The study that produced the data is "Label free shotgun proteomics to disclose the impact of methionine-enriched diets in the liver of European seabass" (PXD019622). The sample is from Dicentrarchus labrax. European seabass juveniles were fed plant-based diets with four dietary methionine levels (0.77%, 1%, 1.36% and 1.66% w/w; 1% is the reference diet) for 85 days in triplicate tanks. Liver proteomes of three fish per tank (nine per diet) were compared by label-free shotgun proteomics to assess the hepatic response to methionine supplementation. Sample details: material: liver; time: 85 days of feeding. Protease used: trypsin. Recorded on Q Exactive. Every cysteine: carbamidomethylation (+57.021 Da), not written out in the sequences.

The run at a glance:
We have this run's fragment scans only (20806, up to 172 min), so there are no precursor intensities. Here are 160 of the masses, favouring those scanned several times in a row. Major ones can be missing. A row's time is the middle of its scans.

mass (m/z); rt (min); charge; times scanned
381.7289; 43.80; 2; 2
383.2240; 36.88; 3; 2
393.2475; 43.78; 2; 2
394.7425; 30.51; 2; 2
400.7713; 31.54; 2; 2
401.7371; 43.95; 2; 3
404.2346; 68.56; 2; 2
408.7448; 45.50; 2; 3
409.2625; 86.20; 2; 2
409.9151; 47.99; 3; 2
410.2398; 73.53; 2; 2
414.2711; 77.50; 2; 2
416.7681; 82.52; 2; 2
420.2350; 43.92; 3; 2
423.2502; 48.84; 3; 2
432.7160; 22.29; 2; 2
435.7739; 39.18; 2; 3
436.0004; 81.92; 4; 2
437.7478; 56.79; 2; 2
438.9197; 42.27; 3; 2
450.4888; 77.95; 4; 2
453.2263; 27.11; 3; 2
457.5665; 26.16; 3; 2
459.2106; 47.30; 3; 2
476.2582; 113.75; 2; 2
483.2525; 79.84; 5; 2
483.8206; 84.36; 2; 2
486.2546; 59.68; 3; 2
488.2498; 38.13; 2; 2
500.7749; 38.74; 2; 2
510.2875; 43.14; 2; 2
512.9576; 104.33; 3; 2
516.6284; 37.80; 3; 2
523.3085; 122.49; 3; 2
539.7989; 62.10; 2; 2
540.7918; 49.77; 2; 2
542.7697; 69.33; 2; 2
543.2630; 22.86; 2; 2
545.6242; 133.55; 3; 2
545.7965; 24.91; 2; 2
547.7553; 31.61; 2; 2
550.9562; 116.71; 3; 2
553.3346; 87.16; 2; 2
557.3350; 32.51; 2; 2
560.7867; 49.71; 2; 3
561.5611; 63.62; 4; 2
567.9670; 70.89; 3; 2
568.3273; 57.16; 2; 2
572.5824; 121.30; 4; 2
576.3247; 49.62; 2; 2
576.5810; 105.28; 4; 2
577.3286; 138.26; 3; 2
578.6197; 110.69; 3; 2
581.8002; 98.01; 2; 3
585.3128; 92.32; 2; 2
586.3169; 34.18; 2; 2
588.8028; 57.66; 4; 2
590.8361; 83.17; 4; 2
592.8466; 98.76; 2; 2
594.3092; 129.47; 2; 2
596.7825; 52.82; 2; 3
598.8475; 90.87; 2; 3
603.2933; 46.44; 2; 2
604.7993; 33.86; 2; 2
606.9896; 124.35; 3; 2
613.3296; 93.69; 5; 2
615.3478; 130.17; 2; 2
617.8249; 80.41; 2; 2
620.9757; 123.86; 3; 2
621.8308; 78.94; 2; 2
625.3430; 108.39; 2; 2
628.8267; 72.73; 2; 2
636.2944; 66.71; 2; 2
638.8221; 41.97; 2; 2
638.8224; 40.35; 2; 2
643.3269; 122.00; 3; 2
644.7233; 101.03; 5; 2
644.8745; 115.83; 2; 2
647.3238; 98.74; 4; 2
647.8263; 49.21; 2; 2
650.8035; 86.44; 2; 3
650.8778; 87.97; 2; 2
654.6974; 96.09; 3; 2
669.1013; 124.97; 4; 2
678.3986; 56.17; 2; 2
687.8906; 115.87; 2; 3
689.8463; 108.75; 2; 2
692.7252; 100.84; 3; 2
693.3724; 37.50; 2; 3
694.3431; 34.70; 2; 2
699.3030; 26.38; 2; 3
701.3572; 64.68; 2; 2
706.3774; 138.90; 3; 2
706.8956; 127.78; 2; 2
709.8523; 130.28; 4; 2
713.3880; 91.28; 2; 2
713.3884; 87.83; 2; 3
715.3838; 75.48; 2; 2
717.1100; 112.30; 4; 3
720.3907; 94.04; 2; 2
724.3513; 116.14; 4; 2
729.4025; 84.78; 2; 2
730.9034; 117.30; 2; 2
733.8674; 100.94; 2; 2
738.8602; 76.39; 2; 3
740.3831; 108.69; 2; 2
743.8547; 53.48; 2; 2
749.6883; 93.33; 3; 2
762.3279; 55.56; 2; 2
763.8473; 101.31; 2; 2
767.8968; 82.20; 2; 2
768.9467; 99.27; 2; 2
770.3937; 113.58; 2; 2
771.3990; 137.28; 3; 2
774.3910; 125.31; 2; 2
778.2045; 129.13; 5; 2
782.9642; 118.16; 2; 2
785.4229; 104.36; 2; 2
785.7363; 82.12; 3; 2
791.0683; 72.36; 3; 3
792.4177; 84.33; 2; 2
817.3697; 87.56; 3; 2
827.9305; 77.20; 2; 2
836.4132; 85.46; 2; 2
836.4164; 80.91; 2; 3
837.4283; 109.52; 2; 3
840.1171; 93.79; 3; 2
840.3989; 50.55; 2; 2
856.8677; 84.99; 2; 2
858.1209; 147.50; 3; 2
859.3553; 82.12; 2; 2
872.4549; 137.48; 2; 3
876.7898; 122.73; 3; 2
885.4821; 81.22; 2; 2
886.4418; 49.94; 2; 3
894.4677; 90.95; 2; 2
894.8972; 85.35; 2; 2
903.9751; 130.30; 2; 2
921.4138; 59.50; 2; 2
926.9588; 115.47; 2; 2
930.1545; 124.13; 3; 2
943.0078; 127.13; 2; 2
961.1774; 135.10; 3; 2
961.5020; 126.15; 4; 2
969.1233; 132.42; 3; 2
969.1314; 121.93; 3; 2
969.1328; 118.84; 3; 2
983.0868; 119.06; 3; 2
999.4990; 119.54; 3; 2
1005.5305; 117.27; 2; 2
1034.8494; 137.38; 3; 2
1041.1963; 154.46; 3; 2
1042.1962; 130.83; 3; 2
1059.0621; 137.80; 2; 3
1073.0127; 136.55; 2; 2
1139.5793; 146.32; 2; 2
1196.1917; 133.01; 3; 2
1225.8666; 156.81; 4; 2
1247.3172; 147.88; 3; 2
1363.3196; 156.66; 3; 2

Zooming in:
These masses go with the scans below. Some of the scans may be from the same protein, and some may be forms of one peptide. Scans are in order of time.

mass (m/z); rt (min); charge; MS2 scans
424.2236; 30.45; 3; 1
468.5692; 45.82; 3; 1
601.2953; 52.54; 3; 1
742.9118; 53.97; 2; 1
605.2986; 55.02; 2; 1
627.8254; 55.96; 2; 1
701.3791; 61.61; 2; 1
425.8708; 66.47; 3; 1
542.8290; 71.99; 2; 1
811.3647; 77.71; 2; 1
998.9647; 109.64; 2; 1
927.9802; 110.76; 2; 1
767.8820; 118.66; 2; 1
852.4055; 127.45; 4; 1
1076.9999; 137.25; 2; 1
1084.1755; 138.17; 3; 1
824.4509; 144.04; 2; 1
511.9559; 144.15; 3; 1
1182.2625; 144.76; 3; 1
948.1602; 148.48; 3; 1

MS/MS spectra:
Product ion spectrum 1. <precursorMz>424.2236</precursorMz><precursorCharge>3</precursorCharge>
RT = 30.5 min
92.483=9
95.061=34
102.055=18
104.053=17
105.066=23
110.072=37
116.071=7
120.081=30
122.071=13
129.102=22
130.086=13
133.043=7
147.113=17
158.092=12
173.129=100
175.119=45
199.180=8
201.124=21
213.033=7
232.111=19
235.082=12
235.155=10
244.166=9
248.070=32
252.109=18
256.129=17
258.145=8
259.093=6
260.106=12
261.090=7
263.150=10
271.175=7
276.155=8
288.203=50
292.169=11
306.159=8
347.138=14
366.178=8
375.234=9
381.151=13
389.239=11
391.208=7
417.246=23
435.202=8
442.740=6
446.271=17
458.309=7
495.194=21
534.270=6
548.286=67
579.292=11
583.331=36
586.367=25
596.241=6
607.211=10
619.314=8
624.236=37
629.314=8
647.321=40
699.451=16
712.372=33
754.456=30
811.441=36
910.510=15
Ranking:
- ISCVVEHASLR	99%
From: MHC class II antigen beta chain (Dila-DAB, Q06KA9)
Fragment assignments: 175.12: y1+; 288.20: y2+; 375.23: y3+; 446.27: y4+; 583.33: y5+; 292.17: y5++; 712.37: y6+; 811.44: y7+; 910.51: y8+; 579.29: y10++; 201.12: b2+; 158.09: y1-NH3+; 271.18: y2-NH3+; 173.13: a2+; 347.14: int SCV; 366.18: int VEH; 102.06: imm(E); 110.07: imm(H); 133.04: imm(C(cam))
Probably mixed in: NHENEVMELR (3+, m/z 424.20): 252.11: b2+; 381.15: b3+; 417.25: y3+; 495.19: b4+; 548.29: y4+; 624.24: b5+

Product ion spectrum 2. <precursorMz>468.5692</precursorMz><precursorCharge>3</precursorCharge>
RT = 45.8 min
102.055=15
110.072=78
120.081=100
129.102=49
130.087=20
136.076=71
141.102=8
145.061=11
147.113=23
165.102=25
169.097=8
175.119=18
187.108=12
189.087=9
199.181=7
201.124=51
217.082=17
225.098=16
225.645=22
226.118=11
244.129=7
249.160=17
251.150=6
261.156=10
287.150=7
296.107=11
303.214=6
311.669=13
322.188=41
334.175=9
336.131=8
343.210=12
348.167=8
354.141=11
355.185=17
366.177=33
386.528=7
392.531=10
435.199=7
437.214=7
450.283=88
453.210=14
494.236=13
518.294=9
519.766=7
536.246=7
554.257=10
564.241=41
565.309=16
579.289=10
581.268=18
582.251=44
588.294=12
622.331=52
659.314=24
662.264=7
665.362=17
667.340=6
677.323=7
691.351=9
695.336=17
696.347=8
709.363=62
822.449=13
Ranking:
- DLHSELSGDFRK	99%
From: Annexin (anxa11a, A0A8C4GN54)
Fragment assignments: 147.11: y1+; 303.21: y2+; 450.28: y3+; 225.65: y3++; 565.31: y4+; 622.33: y5+; 311.67: y5++; 709.36: y6+; 355.19: y6++; 822.45: y7+; 519.77: y9++; 588.29: y10++; 392.53: y10+++; 366.18: b3+; 453.21: b4+; 582.25: b5+; 695.34: b6+; 129.10: y1-H2O+; 130.09: y1-NH3+; 691.35: y6-H2O+; 579.29: y10-H2O++; 435.20: b4-H2O+; 564.24: b5-H2O+; 677.32: b6-H2O+; 201.12: a2+; 554.26: a5+; 667.34: a6+; 145.06: int SG; 189.09: int SE-CO; 217.08: int SE; 225.10: int HS; 251.15: int LH; 336.13: int HSE-H2O; 354.14: int HSE; 102.06: imm(E); 110.07: imm(H); 120.08: imm(F)

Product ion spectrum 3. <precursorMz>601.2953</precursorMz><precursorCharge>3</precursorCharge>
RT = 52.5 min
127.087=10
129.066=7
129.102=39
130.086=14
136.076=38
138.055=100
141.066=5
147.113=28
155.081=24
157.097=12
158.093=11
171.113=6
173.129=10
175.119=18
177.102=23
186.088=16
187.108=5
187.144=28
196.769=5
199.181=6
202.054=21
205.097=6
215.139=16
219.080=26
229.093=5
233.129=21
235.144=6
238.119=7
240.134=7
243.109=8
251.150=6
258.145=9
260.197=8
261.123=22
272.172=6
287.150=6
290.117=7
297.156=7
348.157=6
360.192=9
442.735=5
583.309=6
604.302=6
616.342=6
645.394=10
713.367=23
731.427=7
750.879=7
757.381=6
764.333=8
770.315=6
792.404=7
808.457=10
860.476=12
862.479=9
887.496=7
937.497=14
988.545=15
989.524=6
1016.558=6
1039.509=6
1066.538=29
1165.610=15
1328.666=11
Ranking:
- AM[Oxidation]ASPYVEEYKEQLK	99%
From: Apolipoprotein A-I (LOC127362115, A0A8P4GDQ8)
Fragment assignments: 147.11: y1+; 260.20: y2+; 645.39: y5+; 808.46: y6+; 937.50: y7+; 1066.54: y8+; 1165.61: y9+; 583.31: y9++; 1328.67: y10+; 713.37: y11++; 792.40: y13++; 219.08: b2+; 290.12: b3+; 129.10: y1-H2O+; 130.09: y1-NH3+; 155.08: b2-CH4SO+; 348.16: int SPY; 360.19: int PYV; 136.08: imm(Y)

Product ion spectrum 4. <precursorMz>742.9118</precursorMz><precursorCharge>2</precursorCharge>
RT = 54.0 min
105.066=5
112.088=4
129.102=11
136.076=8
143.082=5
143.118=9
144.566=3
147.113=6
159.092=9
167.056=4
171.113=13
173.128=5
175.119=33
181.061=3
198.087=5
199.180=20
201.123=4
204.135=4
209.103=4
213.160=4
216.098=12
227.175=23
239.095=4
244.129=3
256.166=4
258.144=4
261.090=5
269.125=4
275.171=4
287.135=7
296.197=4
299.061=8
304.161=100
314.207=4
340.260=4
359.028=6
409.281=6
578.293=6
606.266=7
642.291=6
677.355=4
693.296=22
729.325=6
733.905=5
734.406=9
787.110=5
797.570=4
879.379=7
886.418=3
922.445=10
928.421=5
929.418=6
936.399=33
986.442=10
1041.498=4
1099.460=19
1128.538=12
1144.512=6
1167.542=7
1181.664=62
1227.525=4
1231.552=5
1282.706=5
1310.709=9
Ranking:
- LLISLAQGNRDER	90%
From: Annexin (anxa11a, A0A8C4GN54)
Fragment assignments: 175.12: y1+; 304.16: y2+; 227.18: b2+; 340.26: b3+; 1181.66: b11+; 1310.71: b12+; 287.14: y2-NH3+; 729.33: y6-NH3+; 928.42: y8-NH3+; 1041.50: y9-NH3+; 1128.54: y10-NH3+; 409.28: b4-H2O+; 199.18: a2+; 1282.71: a12+; 733.91: parent-H2O++; 734.41: parent-NH3++; 173.13: int IS-CO; 201.12: int IS; 296.20: int LIS-H2O; 314.21: int LIS; 112.09: imm(R-NH3)
Probably mixed in: AALSGTGGMVGYGM[Oxidation]AK (2+, m/z 743.86): 143.08: b2+; 147.11: y1+; 256.17: b3+; 642.29: y6+; 929.42: y9+; 986.44: y10+; 1144.51: y12+; 1231.55: y13+

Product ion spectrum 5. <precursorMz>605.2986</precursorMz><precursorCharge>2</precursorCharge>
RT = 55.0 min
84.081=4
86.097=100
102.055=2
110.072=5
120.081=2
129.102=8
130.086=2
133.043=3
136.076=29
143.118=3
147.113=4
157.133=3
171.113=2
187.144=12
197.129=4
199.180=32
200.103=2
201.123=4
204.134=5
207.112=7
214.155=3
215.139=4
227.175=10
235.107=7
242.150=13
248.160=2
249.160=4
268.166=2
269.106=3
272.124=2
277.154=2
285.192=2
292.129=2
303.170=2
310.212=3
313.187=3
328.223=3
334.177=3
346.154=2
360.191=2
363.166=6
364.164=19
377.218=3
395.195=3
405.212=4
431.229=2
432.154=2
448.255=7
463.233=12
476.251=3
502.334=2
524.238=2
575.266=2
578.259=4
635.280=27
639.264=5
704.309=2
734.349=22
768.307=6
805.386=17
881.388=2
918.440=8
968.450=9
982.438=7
Ranking:
- AGIYAVGDVCGK	99%
From: Glutathione reductase (A0A8J9WC35)
Fragment assignments: 147.11: y1+; 204.13: y2+; 364.16: y3+; 463.23: y4+; 578.26: y5+; 635.28: y6+; 734.35: y7+; 805.39: y8+; 968.45: y9+; 242.15: b3+; 405.21: b4+; 476.25: b5+; 129.10: y1-H2O+; 130.09: y1-NH3+; 346.15: y3-H2O+; 214.16: a3+; 377.22: a4+; 448.26: a5+; 143.12: int GI-CO; 171.11: int GI; 207.11: int YA-CO; 235.11: int YA; 249.16: int IY-CO; 272.12: int VGD; 277.15: int IY; 334.18: int GIY; 432.15: int GDVC; 84.08: imm(K-NH3); 86.10: imm(L/I); 133.04: imm(C(cam)); 136.08: imm(Y)

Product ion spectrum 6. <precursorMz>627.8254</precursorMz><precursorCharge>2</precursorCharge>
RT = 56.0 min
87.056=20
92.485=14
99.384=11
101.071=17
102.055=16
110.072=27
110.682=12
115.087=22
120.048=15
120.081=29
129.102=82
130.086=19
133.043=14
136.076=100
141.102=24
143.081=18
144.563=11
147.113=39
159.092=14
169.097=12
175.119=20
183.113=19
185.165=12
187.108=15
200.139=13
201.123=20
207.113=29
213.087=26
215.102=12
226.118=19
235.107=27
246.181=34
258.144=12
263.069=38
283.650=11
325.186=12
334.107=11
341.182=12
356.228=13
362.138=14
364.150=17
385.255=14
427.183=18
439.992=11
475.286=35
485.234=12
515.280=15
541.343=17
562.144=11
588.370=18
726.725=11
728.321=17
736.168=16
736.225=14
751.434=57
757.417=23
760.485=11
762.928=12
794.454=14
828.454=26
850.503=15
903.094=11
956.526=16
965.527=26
Ranking:
- AAM[Oxidation]DVYLTQVK	99%
From: Apolipoprotein A-I (LOC127362115, A0A8P4GDQ8)
Fragment assignments: 147.11: y1+; 246.18: y2+; 475.29: y4+; 588.37: y5+; 751.43: y6+; 850.50: y7+; 965.53: y8+; 143.08: b2+; 129.10: y1-H2O+; 130.09: y1-NH3+; 356.23: y3-H2O+; 226.12: b3-CH4SO+; 115.09: a2+; 334.11: int AM[Oxidation]D; 362.14: int M[Oxidation]DV; 101.07: imm(Q); 136.08: imm(Y)

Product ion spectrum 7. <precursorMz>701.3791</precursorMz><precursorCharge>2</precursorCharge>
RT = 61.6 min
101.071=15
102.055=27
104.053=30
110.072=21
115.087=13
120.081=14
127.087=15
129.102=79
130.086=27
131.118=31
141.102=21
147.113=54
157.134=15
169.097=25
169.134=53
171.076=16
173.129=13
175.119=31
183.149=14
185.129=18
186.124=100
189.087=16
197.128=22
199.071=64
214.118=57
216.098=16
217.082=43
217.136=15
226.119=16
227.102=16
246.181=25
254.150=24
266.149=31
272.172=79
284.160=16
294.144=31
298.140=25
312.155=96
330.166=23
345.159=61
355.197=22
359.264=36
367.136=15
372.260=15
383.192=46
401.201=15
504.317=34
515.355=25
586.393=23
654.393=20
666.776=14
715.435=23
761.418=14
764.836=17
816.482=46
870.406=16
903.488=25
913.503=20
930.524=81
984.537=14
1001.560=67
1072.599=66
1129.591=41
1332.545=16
Ranking:
- ESIAANTEAGVLVK	90%
From: GTP:AMP phosphotransferase AK3, mitochondrial (AK3, A0A8C4IMU6)
Fragment assignments: 147.11: y1+; 246.18: y2+; 359.26: y3+; 515.36: y5+; 586.39: y6+; 715.44: y7+; 816.48: y8+; 930.52: y9+; 1001.56: y10+; 1072.60: y11+; 217.08: b2+; 330.17: b3+; 401.20: b4+; 129.10: y1-H2O+; 130.09: y1-NH3+; 913.50: y9-NH3+; 984.54: y10-NH3+; 199.07: b2-H2O+; 312.16: b3-H2O+; 383.19: b4-H2O+; 102.06: a1+; 189.09: a2+; 157.13: int IA-CO; 185.13: int IA; 216.10: int NT

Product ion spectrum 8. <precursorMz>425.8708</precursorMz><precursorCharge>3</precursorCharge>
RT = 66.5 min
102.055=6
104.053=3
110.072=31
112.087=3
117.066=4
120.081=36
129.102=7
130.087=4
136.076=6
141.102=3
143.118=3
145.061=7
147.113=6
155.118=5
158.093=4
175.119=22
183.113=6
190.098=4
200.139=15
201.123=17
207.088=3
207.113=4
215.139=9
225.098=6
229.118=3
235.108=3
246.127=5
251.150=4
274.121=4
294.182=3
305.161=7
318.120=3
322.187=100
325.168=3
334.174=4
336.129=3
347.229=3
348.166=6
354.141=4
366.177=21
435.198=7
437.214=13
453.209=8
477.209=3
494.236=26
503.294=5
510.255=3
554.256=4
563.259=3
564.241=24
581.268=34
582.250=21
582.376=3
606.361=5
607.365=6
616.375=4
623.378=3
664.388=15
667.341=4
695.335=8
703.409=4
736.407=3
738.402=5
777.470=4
Relative to scan 2, this peptide measures about 128.10 Da lighter. Recurring here: scan 2's b3+, b4+, b5+ and b6+. Shifted by that mass: that scan's y2+ to 175.12 (y1+ here), y3+ to 322.19 (y2+ here), y4+ to 437.21 (y3+ here), y5+ to 494.24 (y4+ here), y6+ to 581.27 (y5+ here).
Ranking:
- DLHSELSGDFR	99%
From: Annexin (anxa11a, A0A8C4GN54)
Fragment assignments: 175.12: y1+; 322.19: y2+; 437.21: y3+; 494.24: y4+; 581.27: y5+; 229.12: b2+; 366.18: b3+; 453.21: b4+; 582.25: b5+; 695.34: b6+; 158.09: y1-NH3+; 305.16: y2-NH3+; 477.21: y4-NH3+; 563.26: y5-H2O+; 435.20: b4-H2O+; 564.24: b5-H2O+; 201.12: a2+; 554.26: a5+; 667.34: a6+; 117.07: int SG-CO; 145.06: int SG; 207.09: int HS-H2O; 225.10: int HS; 251.15: int LH; 336.13: int HSE-H2O; 354.14: int HSE; 102.06: imm(E); 110.07: imm(H); 112.09: imm(R-NH3); 120.08: imm(F)

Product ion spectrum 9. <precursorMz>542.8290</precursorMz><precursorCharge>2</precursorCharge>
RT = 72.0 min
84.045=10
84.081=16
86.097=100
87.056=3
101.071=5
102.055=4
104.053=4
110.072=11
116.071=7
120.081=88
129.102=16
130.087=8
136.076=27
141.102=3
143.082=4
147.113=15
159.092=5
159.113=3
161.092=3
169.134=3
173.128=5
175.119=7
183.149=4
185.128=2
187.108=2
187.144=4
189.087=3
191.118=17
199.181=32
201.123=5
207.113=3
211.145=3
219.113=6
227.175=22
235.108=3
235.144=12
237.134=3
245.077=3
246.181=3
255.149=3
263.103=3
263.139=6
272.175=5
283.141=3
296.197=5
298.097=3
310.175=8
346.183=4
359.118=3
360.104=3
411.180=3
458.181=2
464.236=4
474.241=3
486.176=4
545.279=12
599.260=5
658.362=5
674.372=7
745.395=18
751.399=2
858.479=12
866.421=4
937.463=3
Ranking:
- LLISLAQGNR	99%
From: Annexin (anxa11a, A0A8C4GN54)
Fragment assignments: 175.12: y1+; 346.18: y3+; 474.24: y4+; 545.28: y5+; 658.36: y6+; 745.40: y7+; 858.48: y8+; 227.18: b2+; 199.18: a2+; 84.05: imm(Q-NH3); 86.10: imm(L/I); 87.06: imm(N); 101.07: imm(Q)

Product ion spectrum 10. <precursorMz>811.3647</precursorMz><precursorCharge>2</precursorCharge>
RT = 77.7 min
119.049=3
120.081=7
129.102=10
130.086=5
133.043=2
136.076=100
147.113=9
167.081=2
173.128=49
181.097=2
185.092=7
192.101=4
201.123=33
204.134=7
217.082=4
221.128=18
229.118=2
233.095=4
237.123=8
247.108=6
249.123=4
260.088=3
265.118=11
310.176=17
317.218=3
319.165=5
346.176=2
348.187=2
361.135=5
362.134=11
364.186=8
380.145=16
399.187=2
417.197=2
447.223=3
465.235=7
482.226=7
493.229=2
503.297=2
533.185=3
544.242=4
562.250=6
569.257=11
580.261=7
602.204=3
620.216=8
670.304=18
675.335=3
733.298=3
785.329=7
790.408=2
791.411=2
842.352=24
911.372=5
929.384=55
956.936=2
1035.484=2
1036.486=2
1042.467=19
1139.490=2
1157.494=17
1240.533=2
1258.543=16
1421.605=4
Ranking:
- SLYTDISGDTSGDYK	99%
From: Annexin (anxa11a, A0A8C4GN54)
Fragment assignments: 147.11: y1+; 310.18: y2+; 482.23: y4+; 569.26: y5+; 670.30: y6+; 785.33: y7+; 842.35: y8+; 929.38: y9+; 1042.47: y10+; 1157.49: y11+; 1258.54: y12+; 1421.61: y13+; 201.12: b2+; 364.19: b3+; 465.24: b4+; 580.26: b5+; 129.10: y1-H2O+; 130.09: y1-NH3+; 911.37: y9-H2O+; 1139.49: y11-H2O+; 1240.53: y12-H2O+; 346.18: b3-H2O+; 447.22: b4-H2O+; 562.25: b5-H2O+; 675.34: b6-H2O+; 173.13: a2+; 217.08: int TD; 229.12: int DI; 237.12: int YT-CO; 247.11: int YT-H2O; 260.09: int SGD; 265.12: int YT; 361.14: int SGDT; 362.13: int YTD-H2O; 380.15: int YTD; 417.20: int TDIS; 493.23: int LYTD; 136.08: imm(Y)

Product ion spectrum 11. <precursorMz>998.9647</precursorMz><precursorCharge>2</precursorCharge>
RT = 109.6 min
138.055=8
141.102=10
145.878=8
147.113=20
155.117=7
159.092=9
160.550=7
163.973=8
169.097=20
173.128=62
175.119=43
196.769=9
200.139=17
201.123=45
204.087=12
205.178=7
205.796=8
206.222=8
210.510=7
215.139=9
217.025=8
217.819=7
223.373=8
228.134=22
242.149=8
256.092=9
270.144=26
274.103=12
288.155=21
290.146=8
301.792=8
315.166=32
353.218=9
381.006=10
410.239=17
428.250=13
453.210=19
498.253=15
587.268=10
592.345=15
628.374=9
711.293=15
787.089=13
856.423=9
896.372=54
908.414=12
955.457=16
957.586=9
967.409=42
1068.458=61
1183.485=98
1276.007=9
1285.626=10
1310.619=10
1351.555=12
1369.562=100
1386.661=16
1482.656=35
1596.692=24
Ranking:
- TVSLNLWDTAGQEEYDR	99%
From: Rho-related GTP-binding protein RhoG (rhogd, A0A8P4FZP8)
Fragment assignments: 175.12: y1+; 290.15: y2+; 453.21: y3+; 711.29: y5+; 896.37: y7+; 967.41: y8+; 1068.46: y9+; 1183.49: y10+; 1369.56: y11+; 1482.66: y12+; 1596.69: y13+; 201.12: b2+; 288.16: b3+; 1351.56: y11-H2O+; 270.14: b3-H2O+; 498.25: b5-NH3+; 173.13: a2+; 200.14: int LN-CO; 228.13: int LN; 315.17: int SLN; 428.25: int SLNL; 159.09: imm(W)

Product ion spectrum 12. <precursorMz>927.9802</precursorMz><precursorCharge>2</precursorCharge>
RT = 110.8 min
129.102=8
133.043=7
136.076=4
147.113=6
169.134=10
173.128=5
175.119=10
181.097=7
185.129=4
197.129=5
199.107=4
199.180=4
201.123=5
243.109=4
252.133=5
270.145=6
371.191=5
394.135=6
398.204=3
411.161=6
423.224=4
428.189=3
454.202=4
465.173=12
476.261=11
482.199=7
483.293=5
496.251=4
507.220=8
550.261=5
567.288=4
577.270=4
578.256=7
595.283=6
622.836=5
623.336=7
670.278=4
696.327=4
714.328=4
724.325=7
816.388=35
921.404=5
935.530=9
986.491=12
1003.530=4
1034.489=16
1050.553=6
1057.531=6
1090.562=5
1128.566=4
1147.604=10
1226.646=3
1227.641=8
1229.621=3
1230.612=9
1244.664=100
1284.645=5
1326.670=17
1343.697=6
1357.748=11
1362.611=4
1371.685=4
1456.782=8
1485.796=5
Ranking:
- LEQLSGHSWLLDGFPR	90%
From: GTP:AMP phosphotransferase AK3, mitochondrial (AK3, A0A8C4IMU6)
Fragment assignments: 175.12: y1+; 476.26: y4+; 1003.53: y8+; 1090.56: y9+; 1227.64: y10+; 1284.65: y11+; 1371.69: y12+; 371.19: b3+; 567.29: b10-H2O++

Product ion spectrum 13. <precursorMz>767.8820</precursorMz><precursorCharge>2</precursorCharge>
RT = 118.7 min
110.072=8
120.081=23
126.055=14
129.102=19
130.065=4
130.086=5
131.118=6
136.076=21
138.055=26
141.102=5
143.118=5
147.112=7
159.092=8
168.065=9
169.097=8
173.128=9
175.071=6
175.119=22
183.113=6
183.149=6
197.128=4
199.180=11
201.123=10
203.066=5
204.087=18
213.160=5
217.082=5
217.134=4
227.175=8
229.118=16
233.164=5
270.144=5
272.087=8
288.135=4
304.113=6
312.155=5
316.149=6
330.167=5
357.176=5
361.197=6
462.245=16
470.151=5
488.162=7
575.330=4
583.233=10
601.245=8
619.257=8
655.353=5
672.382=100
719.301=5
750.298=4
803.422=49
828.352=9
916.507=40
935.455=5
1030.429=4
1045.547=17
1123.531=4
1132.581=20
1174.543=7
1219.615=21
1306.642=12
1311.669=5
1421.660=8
Ranking:
- LN[Deamidated]SSSELMPITWR	98%
From: Glycine cleavage system P protein (gldc, A0A8C4I757)
Fragment assignments: 175.12: y1+; 361.20: y2+; 462.25: y3+; 575.33: y4+; 672.38: y5+; 803.42: y6+; 916.51: y7+; 1045.55: y8+; 1132.58: y9+; 1219.62: y10+; 1306.64: y11+; 1421.66: y12+; 229.12: b2+; 316.15: b3+; 619.26: b6+; 655.35: y5-NH3+; 601.25: b6-H2O+; 201.12: a2+; 175.07: int SS; 203.07: int N[Deamidated]S; 217.08: int SE; 288.14: int TW; 304.11: int SSE; 312.16: int SEL-H2O; 330.17: int SEL; 159.09: imm(W)

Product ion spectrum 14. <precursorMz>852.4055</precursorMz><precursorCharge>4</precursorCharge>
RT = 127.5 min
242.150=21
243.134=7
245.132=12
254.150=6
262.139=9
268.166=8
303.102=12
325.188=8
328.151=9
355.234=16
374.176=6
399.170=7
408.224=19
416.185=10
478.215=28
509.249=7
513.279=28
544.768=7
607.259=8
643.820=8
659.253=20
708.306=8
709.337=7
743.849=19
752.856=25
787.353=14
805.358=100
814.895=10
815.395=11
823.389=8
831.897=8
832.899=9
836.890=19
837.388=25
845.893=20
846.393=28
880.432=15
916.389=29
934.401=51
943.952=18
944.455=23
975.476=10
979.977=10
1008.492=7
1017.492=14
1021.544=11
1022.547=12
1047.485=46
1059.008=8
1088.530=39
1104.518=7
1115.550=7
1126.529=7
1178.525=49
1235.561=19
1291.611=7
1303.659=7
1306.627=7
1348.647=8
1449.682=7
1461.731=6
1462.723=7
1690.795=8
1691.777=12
Ranking:
- RLQDYGFHAPTMSWPVAGTLMIEPTESEDK	99%
From: Glycine cleavage system P protein (gldc, A0A8C4I757)
Fragment assignments: 262.14: y2+; 478.22: y4+; 607.26: y5+; 708.31: y6+; 805.36: y7+; 934.40: y8+; 1047.49: y9+; 1178.53: y10+; 1291.61: y11+; 1449.68: y13+; 513.28: b4+; 880.43: b7+; 1017.49: b8+; 509.25: b8++; 1088.53: b9+; 544.77: b9++; 643.82: b11++; 709.34: b12++; 752.86: b13++; 1690.80: b14+; 845.89: b14++; 943.95: b16++; 787.35: y7-H2O+; 916.39: y8-H2O+; 743.85: b13-H2O++; 836.89: b14-H2O++; 837.39: b14-NH3++; 242.15: int LQ; 243.13: int IE; 245.13: int LM; 268.17: int PVA; 325.19: int PVAG; 328.15: int EPT; 374.18: int MIE; 659.25: int PTESED; 846.39: b14++ isotope; 944.46: b16++ isotope

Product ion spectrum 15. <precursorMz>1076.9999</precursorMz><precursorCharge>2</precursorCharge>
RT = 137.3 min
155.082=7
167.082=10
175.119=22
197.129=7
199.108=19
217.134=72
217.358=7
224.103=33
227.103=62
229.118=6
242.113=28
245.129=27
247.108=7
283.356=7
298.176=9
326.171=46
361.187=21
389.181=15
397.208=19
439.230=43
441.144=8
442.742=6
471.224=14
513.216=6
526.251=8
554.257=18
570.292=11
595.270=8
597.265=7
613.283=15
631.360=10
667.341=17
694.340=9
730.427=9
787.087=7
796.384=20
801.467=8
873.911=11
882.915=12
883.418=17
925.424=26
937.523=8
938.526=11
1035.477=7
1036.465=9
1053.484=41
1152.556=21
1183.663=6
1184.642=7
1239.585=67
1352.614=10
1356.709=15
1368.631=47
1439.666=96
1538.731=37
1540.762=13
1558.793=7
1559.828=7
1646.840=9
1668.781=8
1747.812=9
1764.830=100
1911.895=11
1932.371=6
Ranking:
- GSPFPEVAESVQEELDTYR	90%
From: Sec1 family domain-containing protein 1 (A0A8P4KNM0)
Fragment assignments: 175.12: y1+; 439.23: y3+; 554.26: y4+; 667.34: y5+; 796.38: y6+; 925.42: y7+; 1053.48: y8+; 1152.56: y9+; 1239.59: y10+; 1368.63: y11+; 1439.67: y12+; 1538.73: y13+; 1764.83: y15+; 882.92: y15++; 1911.90: y16+; 242.11: b3+; 389.18: b4+; 1035.48: y8-H2O+; 1036.47: y8-NH3+; 1747.81: y15-NH3+; 873.91: y15-H2O++; 224.10: b3-H2O+; 597.27: b6-H2O+; 361.19: a4+; 199.11: int PE-CO; 217.13: int PF-CO; 227.10: int PE; 229.12: int EV; 245.13: int PF; 326.17: int PEV; 397.21: int PEVA; 471.22: int PFPE; 526.25: int PEVAE; 570.29: int PFPEV; 613.28: int PEVAES; 883.42: y15++ isotope

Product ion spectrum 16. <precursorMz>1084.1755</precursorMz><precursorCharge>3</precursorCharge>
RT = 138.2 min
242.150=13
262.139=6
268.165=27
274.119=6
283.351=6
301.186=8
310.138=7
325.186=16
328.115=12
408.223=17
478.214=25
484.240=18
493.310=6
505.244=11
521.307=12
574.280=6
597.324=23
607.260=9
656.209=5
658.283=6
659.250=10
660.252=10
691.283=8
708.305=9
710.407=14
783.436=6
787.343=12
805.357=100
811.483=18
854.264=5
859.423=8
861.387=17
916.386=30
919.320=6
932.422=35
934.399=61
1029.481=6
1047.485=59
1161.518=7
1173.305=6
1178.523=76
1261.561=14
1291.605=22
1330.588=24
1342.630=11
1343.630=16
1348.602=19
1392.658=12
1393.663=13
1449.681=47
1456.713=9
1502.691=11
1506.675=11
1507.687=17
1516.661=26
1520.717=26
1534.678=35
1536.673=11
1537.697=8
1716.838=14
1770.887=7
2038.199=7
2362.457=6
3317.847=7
Against scan 14, the neutral mass is about 156.09 Da lighter. The peaks in common include scan 14's y5+, y6+, y7+, y8+, y9+, y10+, y11+ and y13+. Moved by the same mass: that scan's b8+ to 861.39 (b7+ here), b9+ to 932.42 (b8+ here), b14+ to 1534.68 (b13+ here).
Ranking:
- LQDYGFHAPTMSWPVAGTLMIEPTESEDK	99%
From: Glycine cleavage system P protein (gldc, A0A8C4I757)
Fragment assignments: 262.14: y2+; 478.21: y4+; 607.26: y5+; 708.31: y6+; 805.36: y7+; 934.40: y8+; 1047.49: y9+; 1178.52: y10+; 1291.61: y11+; 1392.66: y12+; 1449.68: y13+; 1520.72: y14+; 1716.84: y16+; 242.15: b2+; 861.39: b7+; 932.42: b8+; 1029.48: b9+; 1261.56: b11+; 1348.60: b12+; 1534.68: b13+; 691.28: y6-NH3+; 787.34: y7-H2O+; 916.39: y8-H2O+; 1502.69: y14-H2O+; 1330.59: b12-H2O+; 1516.66: b13-H2O+; 1506.68: a13+; 268.17: int PVA; 274.12: int SW; 325.19: int PVAG; 659.25: int PTESED; 1393.66: y12+ isotope; 1507.69: a13+ isotope

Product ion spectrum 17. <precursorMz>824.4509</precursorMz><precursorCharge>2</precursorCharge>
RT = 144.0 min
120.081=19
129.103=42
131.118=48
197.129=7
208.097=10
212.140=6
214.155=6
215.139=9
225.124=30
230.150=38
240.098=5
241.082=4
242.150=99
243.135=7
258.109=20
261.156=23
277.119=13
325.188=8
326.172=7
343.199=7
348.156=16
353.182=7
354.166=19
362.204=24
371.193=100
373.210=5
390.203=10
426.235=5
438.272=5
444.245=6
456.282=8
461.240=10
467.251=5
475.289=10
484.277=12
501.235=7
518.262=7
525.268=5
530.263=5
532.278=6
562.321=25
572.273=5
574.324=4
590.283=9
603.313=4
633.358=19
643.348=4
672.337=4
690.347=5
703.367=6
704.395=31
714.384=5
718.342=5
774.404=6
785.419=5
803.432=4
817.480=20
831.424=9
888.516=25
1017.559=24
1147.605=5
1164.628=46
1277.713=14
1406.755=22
Ranking:
- LQEIFEAIAASITKN	99%
From: Apolipoprotein A-I (LOC127362115, A0A8P4GDQ8)
Fragment assignments: 261.16: y2+; 362.20: y3+; 475.29: y4+; 562.32: y5+; 633.36: y6+; 704.40: y7+; 817.48: y8+; 888.52: y9+; 1017.56: y10+; 1164.63: y11+; 1277.71: y12+; 1406.76: y13+; 242.15: b2+; 371.19: b3+; 484.28: b4+; 831.42: b7+; 1147.61: y11-NH3+; 225.12: b2-NH3+; 353.18: b3-H2O+; 354.17: b3-NH3+; 467.25: b4-NH3+; 214.16: a2+; 343.20: a3+; 456.28: a4+; 803.43: a7+; 197.13: int IT-H2O; 212.14: int TK-H2O; 215.14: int IT; 230.15: int TK; 240.10: int QE-H2O; 243.14: int EI; 258.11: int QE; 277.12: int FE; 348.16: int FEA; 373.21: int ASIT; 390.20: int EIF; 461.24: int IFEA; 518.26: int QEIF; 120.08: imm(F)

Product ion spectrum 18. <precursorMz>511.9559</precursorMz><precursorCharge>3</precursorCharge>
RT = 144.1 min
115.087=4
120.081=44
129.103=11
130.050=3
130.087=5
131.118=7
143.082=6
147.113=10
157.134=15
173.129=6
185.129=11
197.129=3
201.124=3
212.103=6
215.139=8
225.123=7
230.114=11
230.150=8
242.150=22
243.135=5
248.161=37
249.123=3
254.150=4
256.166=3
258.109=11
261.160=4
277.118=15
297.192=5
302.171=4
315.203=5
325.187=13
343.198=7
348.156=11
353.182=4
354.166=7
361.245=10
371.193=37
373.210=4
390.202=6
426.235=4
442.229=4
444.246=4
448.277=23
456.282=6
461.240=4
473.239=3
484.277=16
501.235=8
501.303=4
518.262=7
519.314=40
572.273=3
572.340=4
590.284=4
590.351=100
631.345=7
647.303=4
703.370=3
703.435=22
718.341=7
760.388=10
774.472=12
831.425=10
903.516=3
Compared with scan 17, this peptide measures about 114.04 Da lighter. Recurring here: scan 17's b2+, b3+, b4+ and b7+. Shifted by that mass: scan 17's y2+ to 147.11 (y1+ here), y3+ to 248.16 (y2+ here), y4+ to 361.25 (y3+ here), y5+ to 448.28 (y4+ here), y6+ to 519.31 (y5+ here).
Ranking:
- LQEIFEAIAASITK	99%
From: Apolipoprotein A-I (LOC127362115, A0A8P4GDQ8)
Fragment assignments: 147.11: y1+; 248.16: y2+; 361.25: y3+; 448.28: y4+; 519.31: y5+; 590.35: y6+; 703.44: y7+; 774.47: y8+; 903.52: y9+; 242.15: b2+; 371.19: b3+; 484.28: b4+; 631.35: b5+; 760.39: b6+; 831.43: b7+; 129.10: y1-H2O+; 130.09: y1-NH3+; 230.15: y2-H2O+; 501.30: y5-H2O+; 572.34: y6-H2O+; 225.12: b2-NH3+; 353.18: b3-H2O+; 354.17: b3-NH3+; 343.20: a3+; 456.28: a4+; 115.09: int AA-CO; 143.08: int AA; 157.13: int AI-CO; 173.13: int SI-CO; 185.13: int AI; 197.13: int IT-H2O; 201.12: int SI; 212.10: int AAS-H2O; 215.14: int IT; 230.11: int AAS; 243.14: int EI; 249.12: int FE-CO; 256.17: int AIA; 258.11: int QE; 261.16: int IF; 277.12: int FE; 302.17: int SIT; 348.16: int FEA; 373.21: int ASIT; 390.20: int EIF; 461.24: int IFEA; 518.26: int QEIF; 120.08: imm(F)

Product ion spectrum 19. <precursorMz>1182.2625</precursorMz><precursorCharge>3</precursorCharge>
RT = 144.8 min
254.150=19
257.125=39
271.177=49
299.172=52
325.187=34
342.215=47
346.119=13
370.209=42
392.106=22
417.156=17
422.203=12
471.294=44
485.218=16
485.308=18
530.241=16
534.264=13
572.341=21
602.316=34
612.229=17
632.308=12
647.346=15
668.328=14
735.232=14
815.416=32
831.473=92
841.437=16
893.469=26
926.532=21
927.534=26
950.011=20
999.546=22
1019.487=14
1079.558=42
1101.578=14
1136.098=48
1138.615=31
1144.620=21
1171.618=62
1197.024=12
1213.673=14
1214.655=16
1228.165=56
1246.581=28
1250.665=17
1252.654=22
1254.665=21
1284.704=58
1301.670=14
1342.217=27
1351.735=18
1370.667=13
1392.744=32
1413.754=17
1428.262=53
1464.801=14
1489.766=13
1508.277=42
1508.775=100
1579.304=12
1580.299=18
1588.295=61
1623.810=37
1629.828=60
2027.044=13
Ranking:
- GGALACCATDLLALCVLRPPGEFGVDIALGSSQR	99%
From: Glycine cleavage system P protein (gldc, A0A8C4I757)
Fragment assignments: 534.26: y5+; 647.35: y6+; 831.47: y8+; 1629.83: y16+; 815.42: y16++; 893.47: y17++; 950.01: y18++; 999.55: y19++; 1079.56: y20++; 1136.10: y21++; 1171.62: y22++; 1228.17: y23++; 1284.70: y24++; 1342.22: y25++; 1392.74: y26++; 1428.26: y27++; 1508.28: y28++; 1588.30: y29++; 1623.81: y30++; 299.17: b4+; 370.21: b5+; 530.24: b6+; 271.18: a4+; 342.22: a5+; 392.11: int ACC; 1508.78: y28++ isotope

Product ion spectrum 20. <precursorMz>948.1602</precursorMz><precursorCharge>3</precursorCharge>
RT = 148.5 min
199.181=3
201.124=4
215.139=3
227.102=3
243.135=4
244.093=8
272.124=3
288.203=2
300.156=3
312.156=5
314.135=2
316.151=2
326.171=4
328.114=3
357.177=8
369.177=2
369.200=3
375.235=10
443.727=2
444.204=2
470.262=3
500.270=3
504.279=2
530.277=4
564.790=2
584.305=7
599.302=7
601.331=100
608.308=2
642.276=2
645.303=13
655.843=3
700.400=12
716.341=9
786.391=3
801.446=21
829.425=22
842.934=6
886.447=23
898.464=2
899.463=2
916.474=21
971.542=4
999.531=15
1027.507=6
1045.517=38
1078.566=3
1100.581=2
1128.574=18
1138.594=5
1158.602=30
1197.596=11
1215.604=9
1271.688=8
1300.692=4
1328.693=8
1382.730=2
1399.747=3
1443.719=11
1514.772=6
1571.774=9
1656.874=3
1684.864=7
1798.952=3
Ranking:
- REMLDALGLESIDQLIEDTVPESIR	90%
From: Glycine cleavage system P protein (gldc, A0A8C4I757)
Fragment assignments: 288.20: y2+; 375.24: y3+; 504.28: y4+; 601.33: y5+; 700.40: y6+; 801.45: y7+; 916.47: y8+; 1045.52: y9+; 1158.60: y10+; 1271.69: y11+; 1399.75: y12+; 1514.77: y13+; 530.28: b4+; 645.30: b5+; 716.34: b6+; 829.43: b7+; 886.45: b8+; 443.73: b8++; 999.53: b9+; 500.27: b9++; 1128.57: b10+; 564.79: b10++; 1215.60: b11+; 608.31: b11++; 1328.69: b12+; 1443.72: b13+; 1571.77: b14+; 786.39: b14++; 1684.86: b15+; 842.93: b15++; 584.31: y5-NH3+; 898.46: y8-H2O+; 1027.51: y9-H2O+; 1382.73: y12-NH3+; 1197.60: b11-H2O+; 599.30: b11-H2O++; 655.84: b12-H2O++; 971.54: a9+; 1100.58: a10+; 1300.69: a12+; 1656.87: a15+; 201.12: int SI; 215.14: int LE-CO; 227.10: int PE; 243.14: int LE; 244.09: int DQ; 300.16: int LDA; 314.14: int PES; 316.15: int SID; 326.17: int VPE; 357.18: int IDQ; 470.26: int IDQL; 899.46: y8-H2O+ isotope

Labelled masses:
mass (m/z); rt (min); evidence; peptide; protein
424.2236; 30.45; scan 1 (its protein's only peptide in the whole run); ISCVVEHASLR; Dila-DAB (rests on one peptide)
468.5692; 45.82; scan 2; DLHSELSGDFRK; anxa11a
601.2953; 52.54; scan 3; AM[Oxidation]ASPYVEEYKEQLK; Apolipoprotein A-I (A0A8P4GDQ8)
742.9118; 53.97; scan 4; LLISLAQGNRDER; anxa11a
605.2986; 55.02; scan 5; AGIYAVGDVCGK; Glutathione reductase (A0A8J9WC35)
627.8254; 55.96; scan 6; AAM[Oxidation]DVYLTQVK; Apolipoprotein A-I (A0A8P4GDQ8)
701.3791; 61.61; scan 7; ESIAANTEAGVLVK; AK3
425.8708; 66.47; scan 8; DLHSELSGDFR; anxa11a
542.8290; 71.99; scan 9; LLISLAQGNR; anxa11a
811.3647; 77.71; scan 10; SLYTDISGDTSGDYK; anxa11a
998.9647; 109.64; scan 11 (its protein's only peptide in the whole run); TVSLNLWDTAGQEEYDR; rhogd (rests on one peptide)
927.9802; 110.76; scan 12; LEQLSGHSWLLDGFPR; AK3
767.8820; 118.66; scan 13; LN[Deamidated]SSSELMPITWR; gldc
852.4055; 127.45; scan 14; RLQDYGFHAPTMSWPVAGTLMIEPTESEDK; gldc
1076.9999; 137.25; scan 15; GSPFPEVAESVQEELDTYR; Sec1 family domain-containing protein 1 (A0A8P4KNM0)
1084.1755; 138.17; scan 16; LQDYGFHAPTMSWPVAGTLMIEPTESEDK; gldc
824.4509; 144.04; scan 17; LQEIFEAIAASITKN; Apolipoprotein A-I (A0A8P4GDQ8)
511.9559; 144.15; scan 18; LQEIFEAIAASITK; Apolipoprotein A-I (A0A8P4GDQ8)
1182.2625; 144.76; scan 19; GGALACCATDLLALCVLRPPGEFGVDIALGSSQR; gldc
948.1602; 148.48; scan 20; REMLDALGLESIDQLIEDTVPESIR; gldc

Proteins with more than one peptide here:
- Scans 2, 4, 8, 9 and 10: 5 peptides of Annexin (anxa11a, A0A8C4GN54). These scans cover residues 318-329, 402-414 and 545-559 of its 570 residues.
- Scans 3, 6, 17 and 18: 4 peptides of Apolipoprotein A-I (LOC127362115, A0A8P4GDQ8). These scans cover residues 34-44, 203-217 and 249-263 of its 263 residues.
- Scans 7 and 12: 2 peptides of GTP:AMP phosphotransferase AK3, mitochondrial (AK3, A0A8C4IMU6). These scans cover residues 41-54 and 76-91 of its 226 residues.
- Scans 13, 14, 16, 19 and 20: 5 peptides of Glycine cleavage system P protein (gldc, A0A8C4I757). These scans cover residues 87-111, 297-330, 573-585 and 895-924 of its 1030 residues.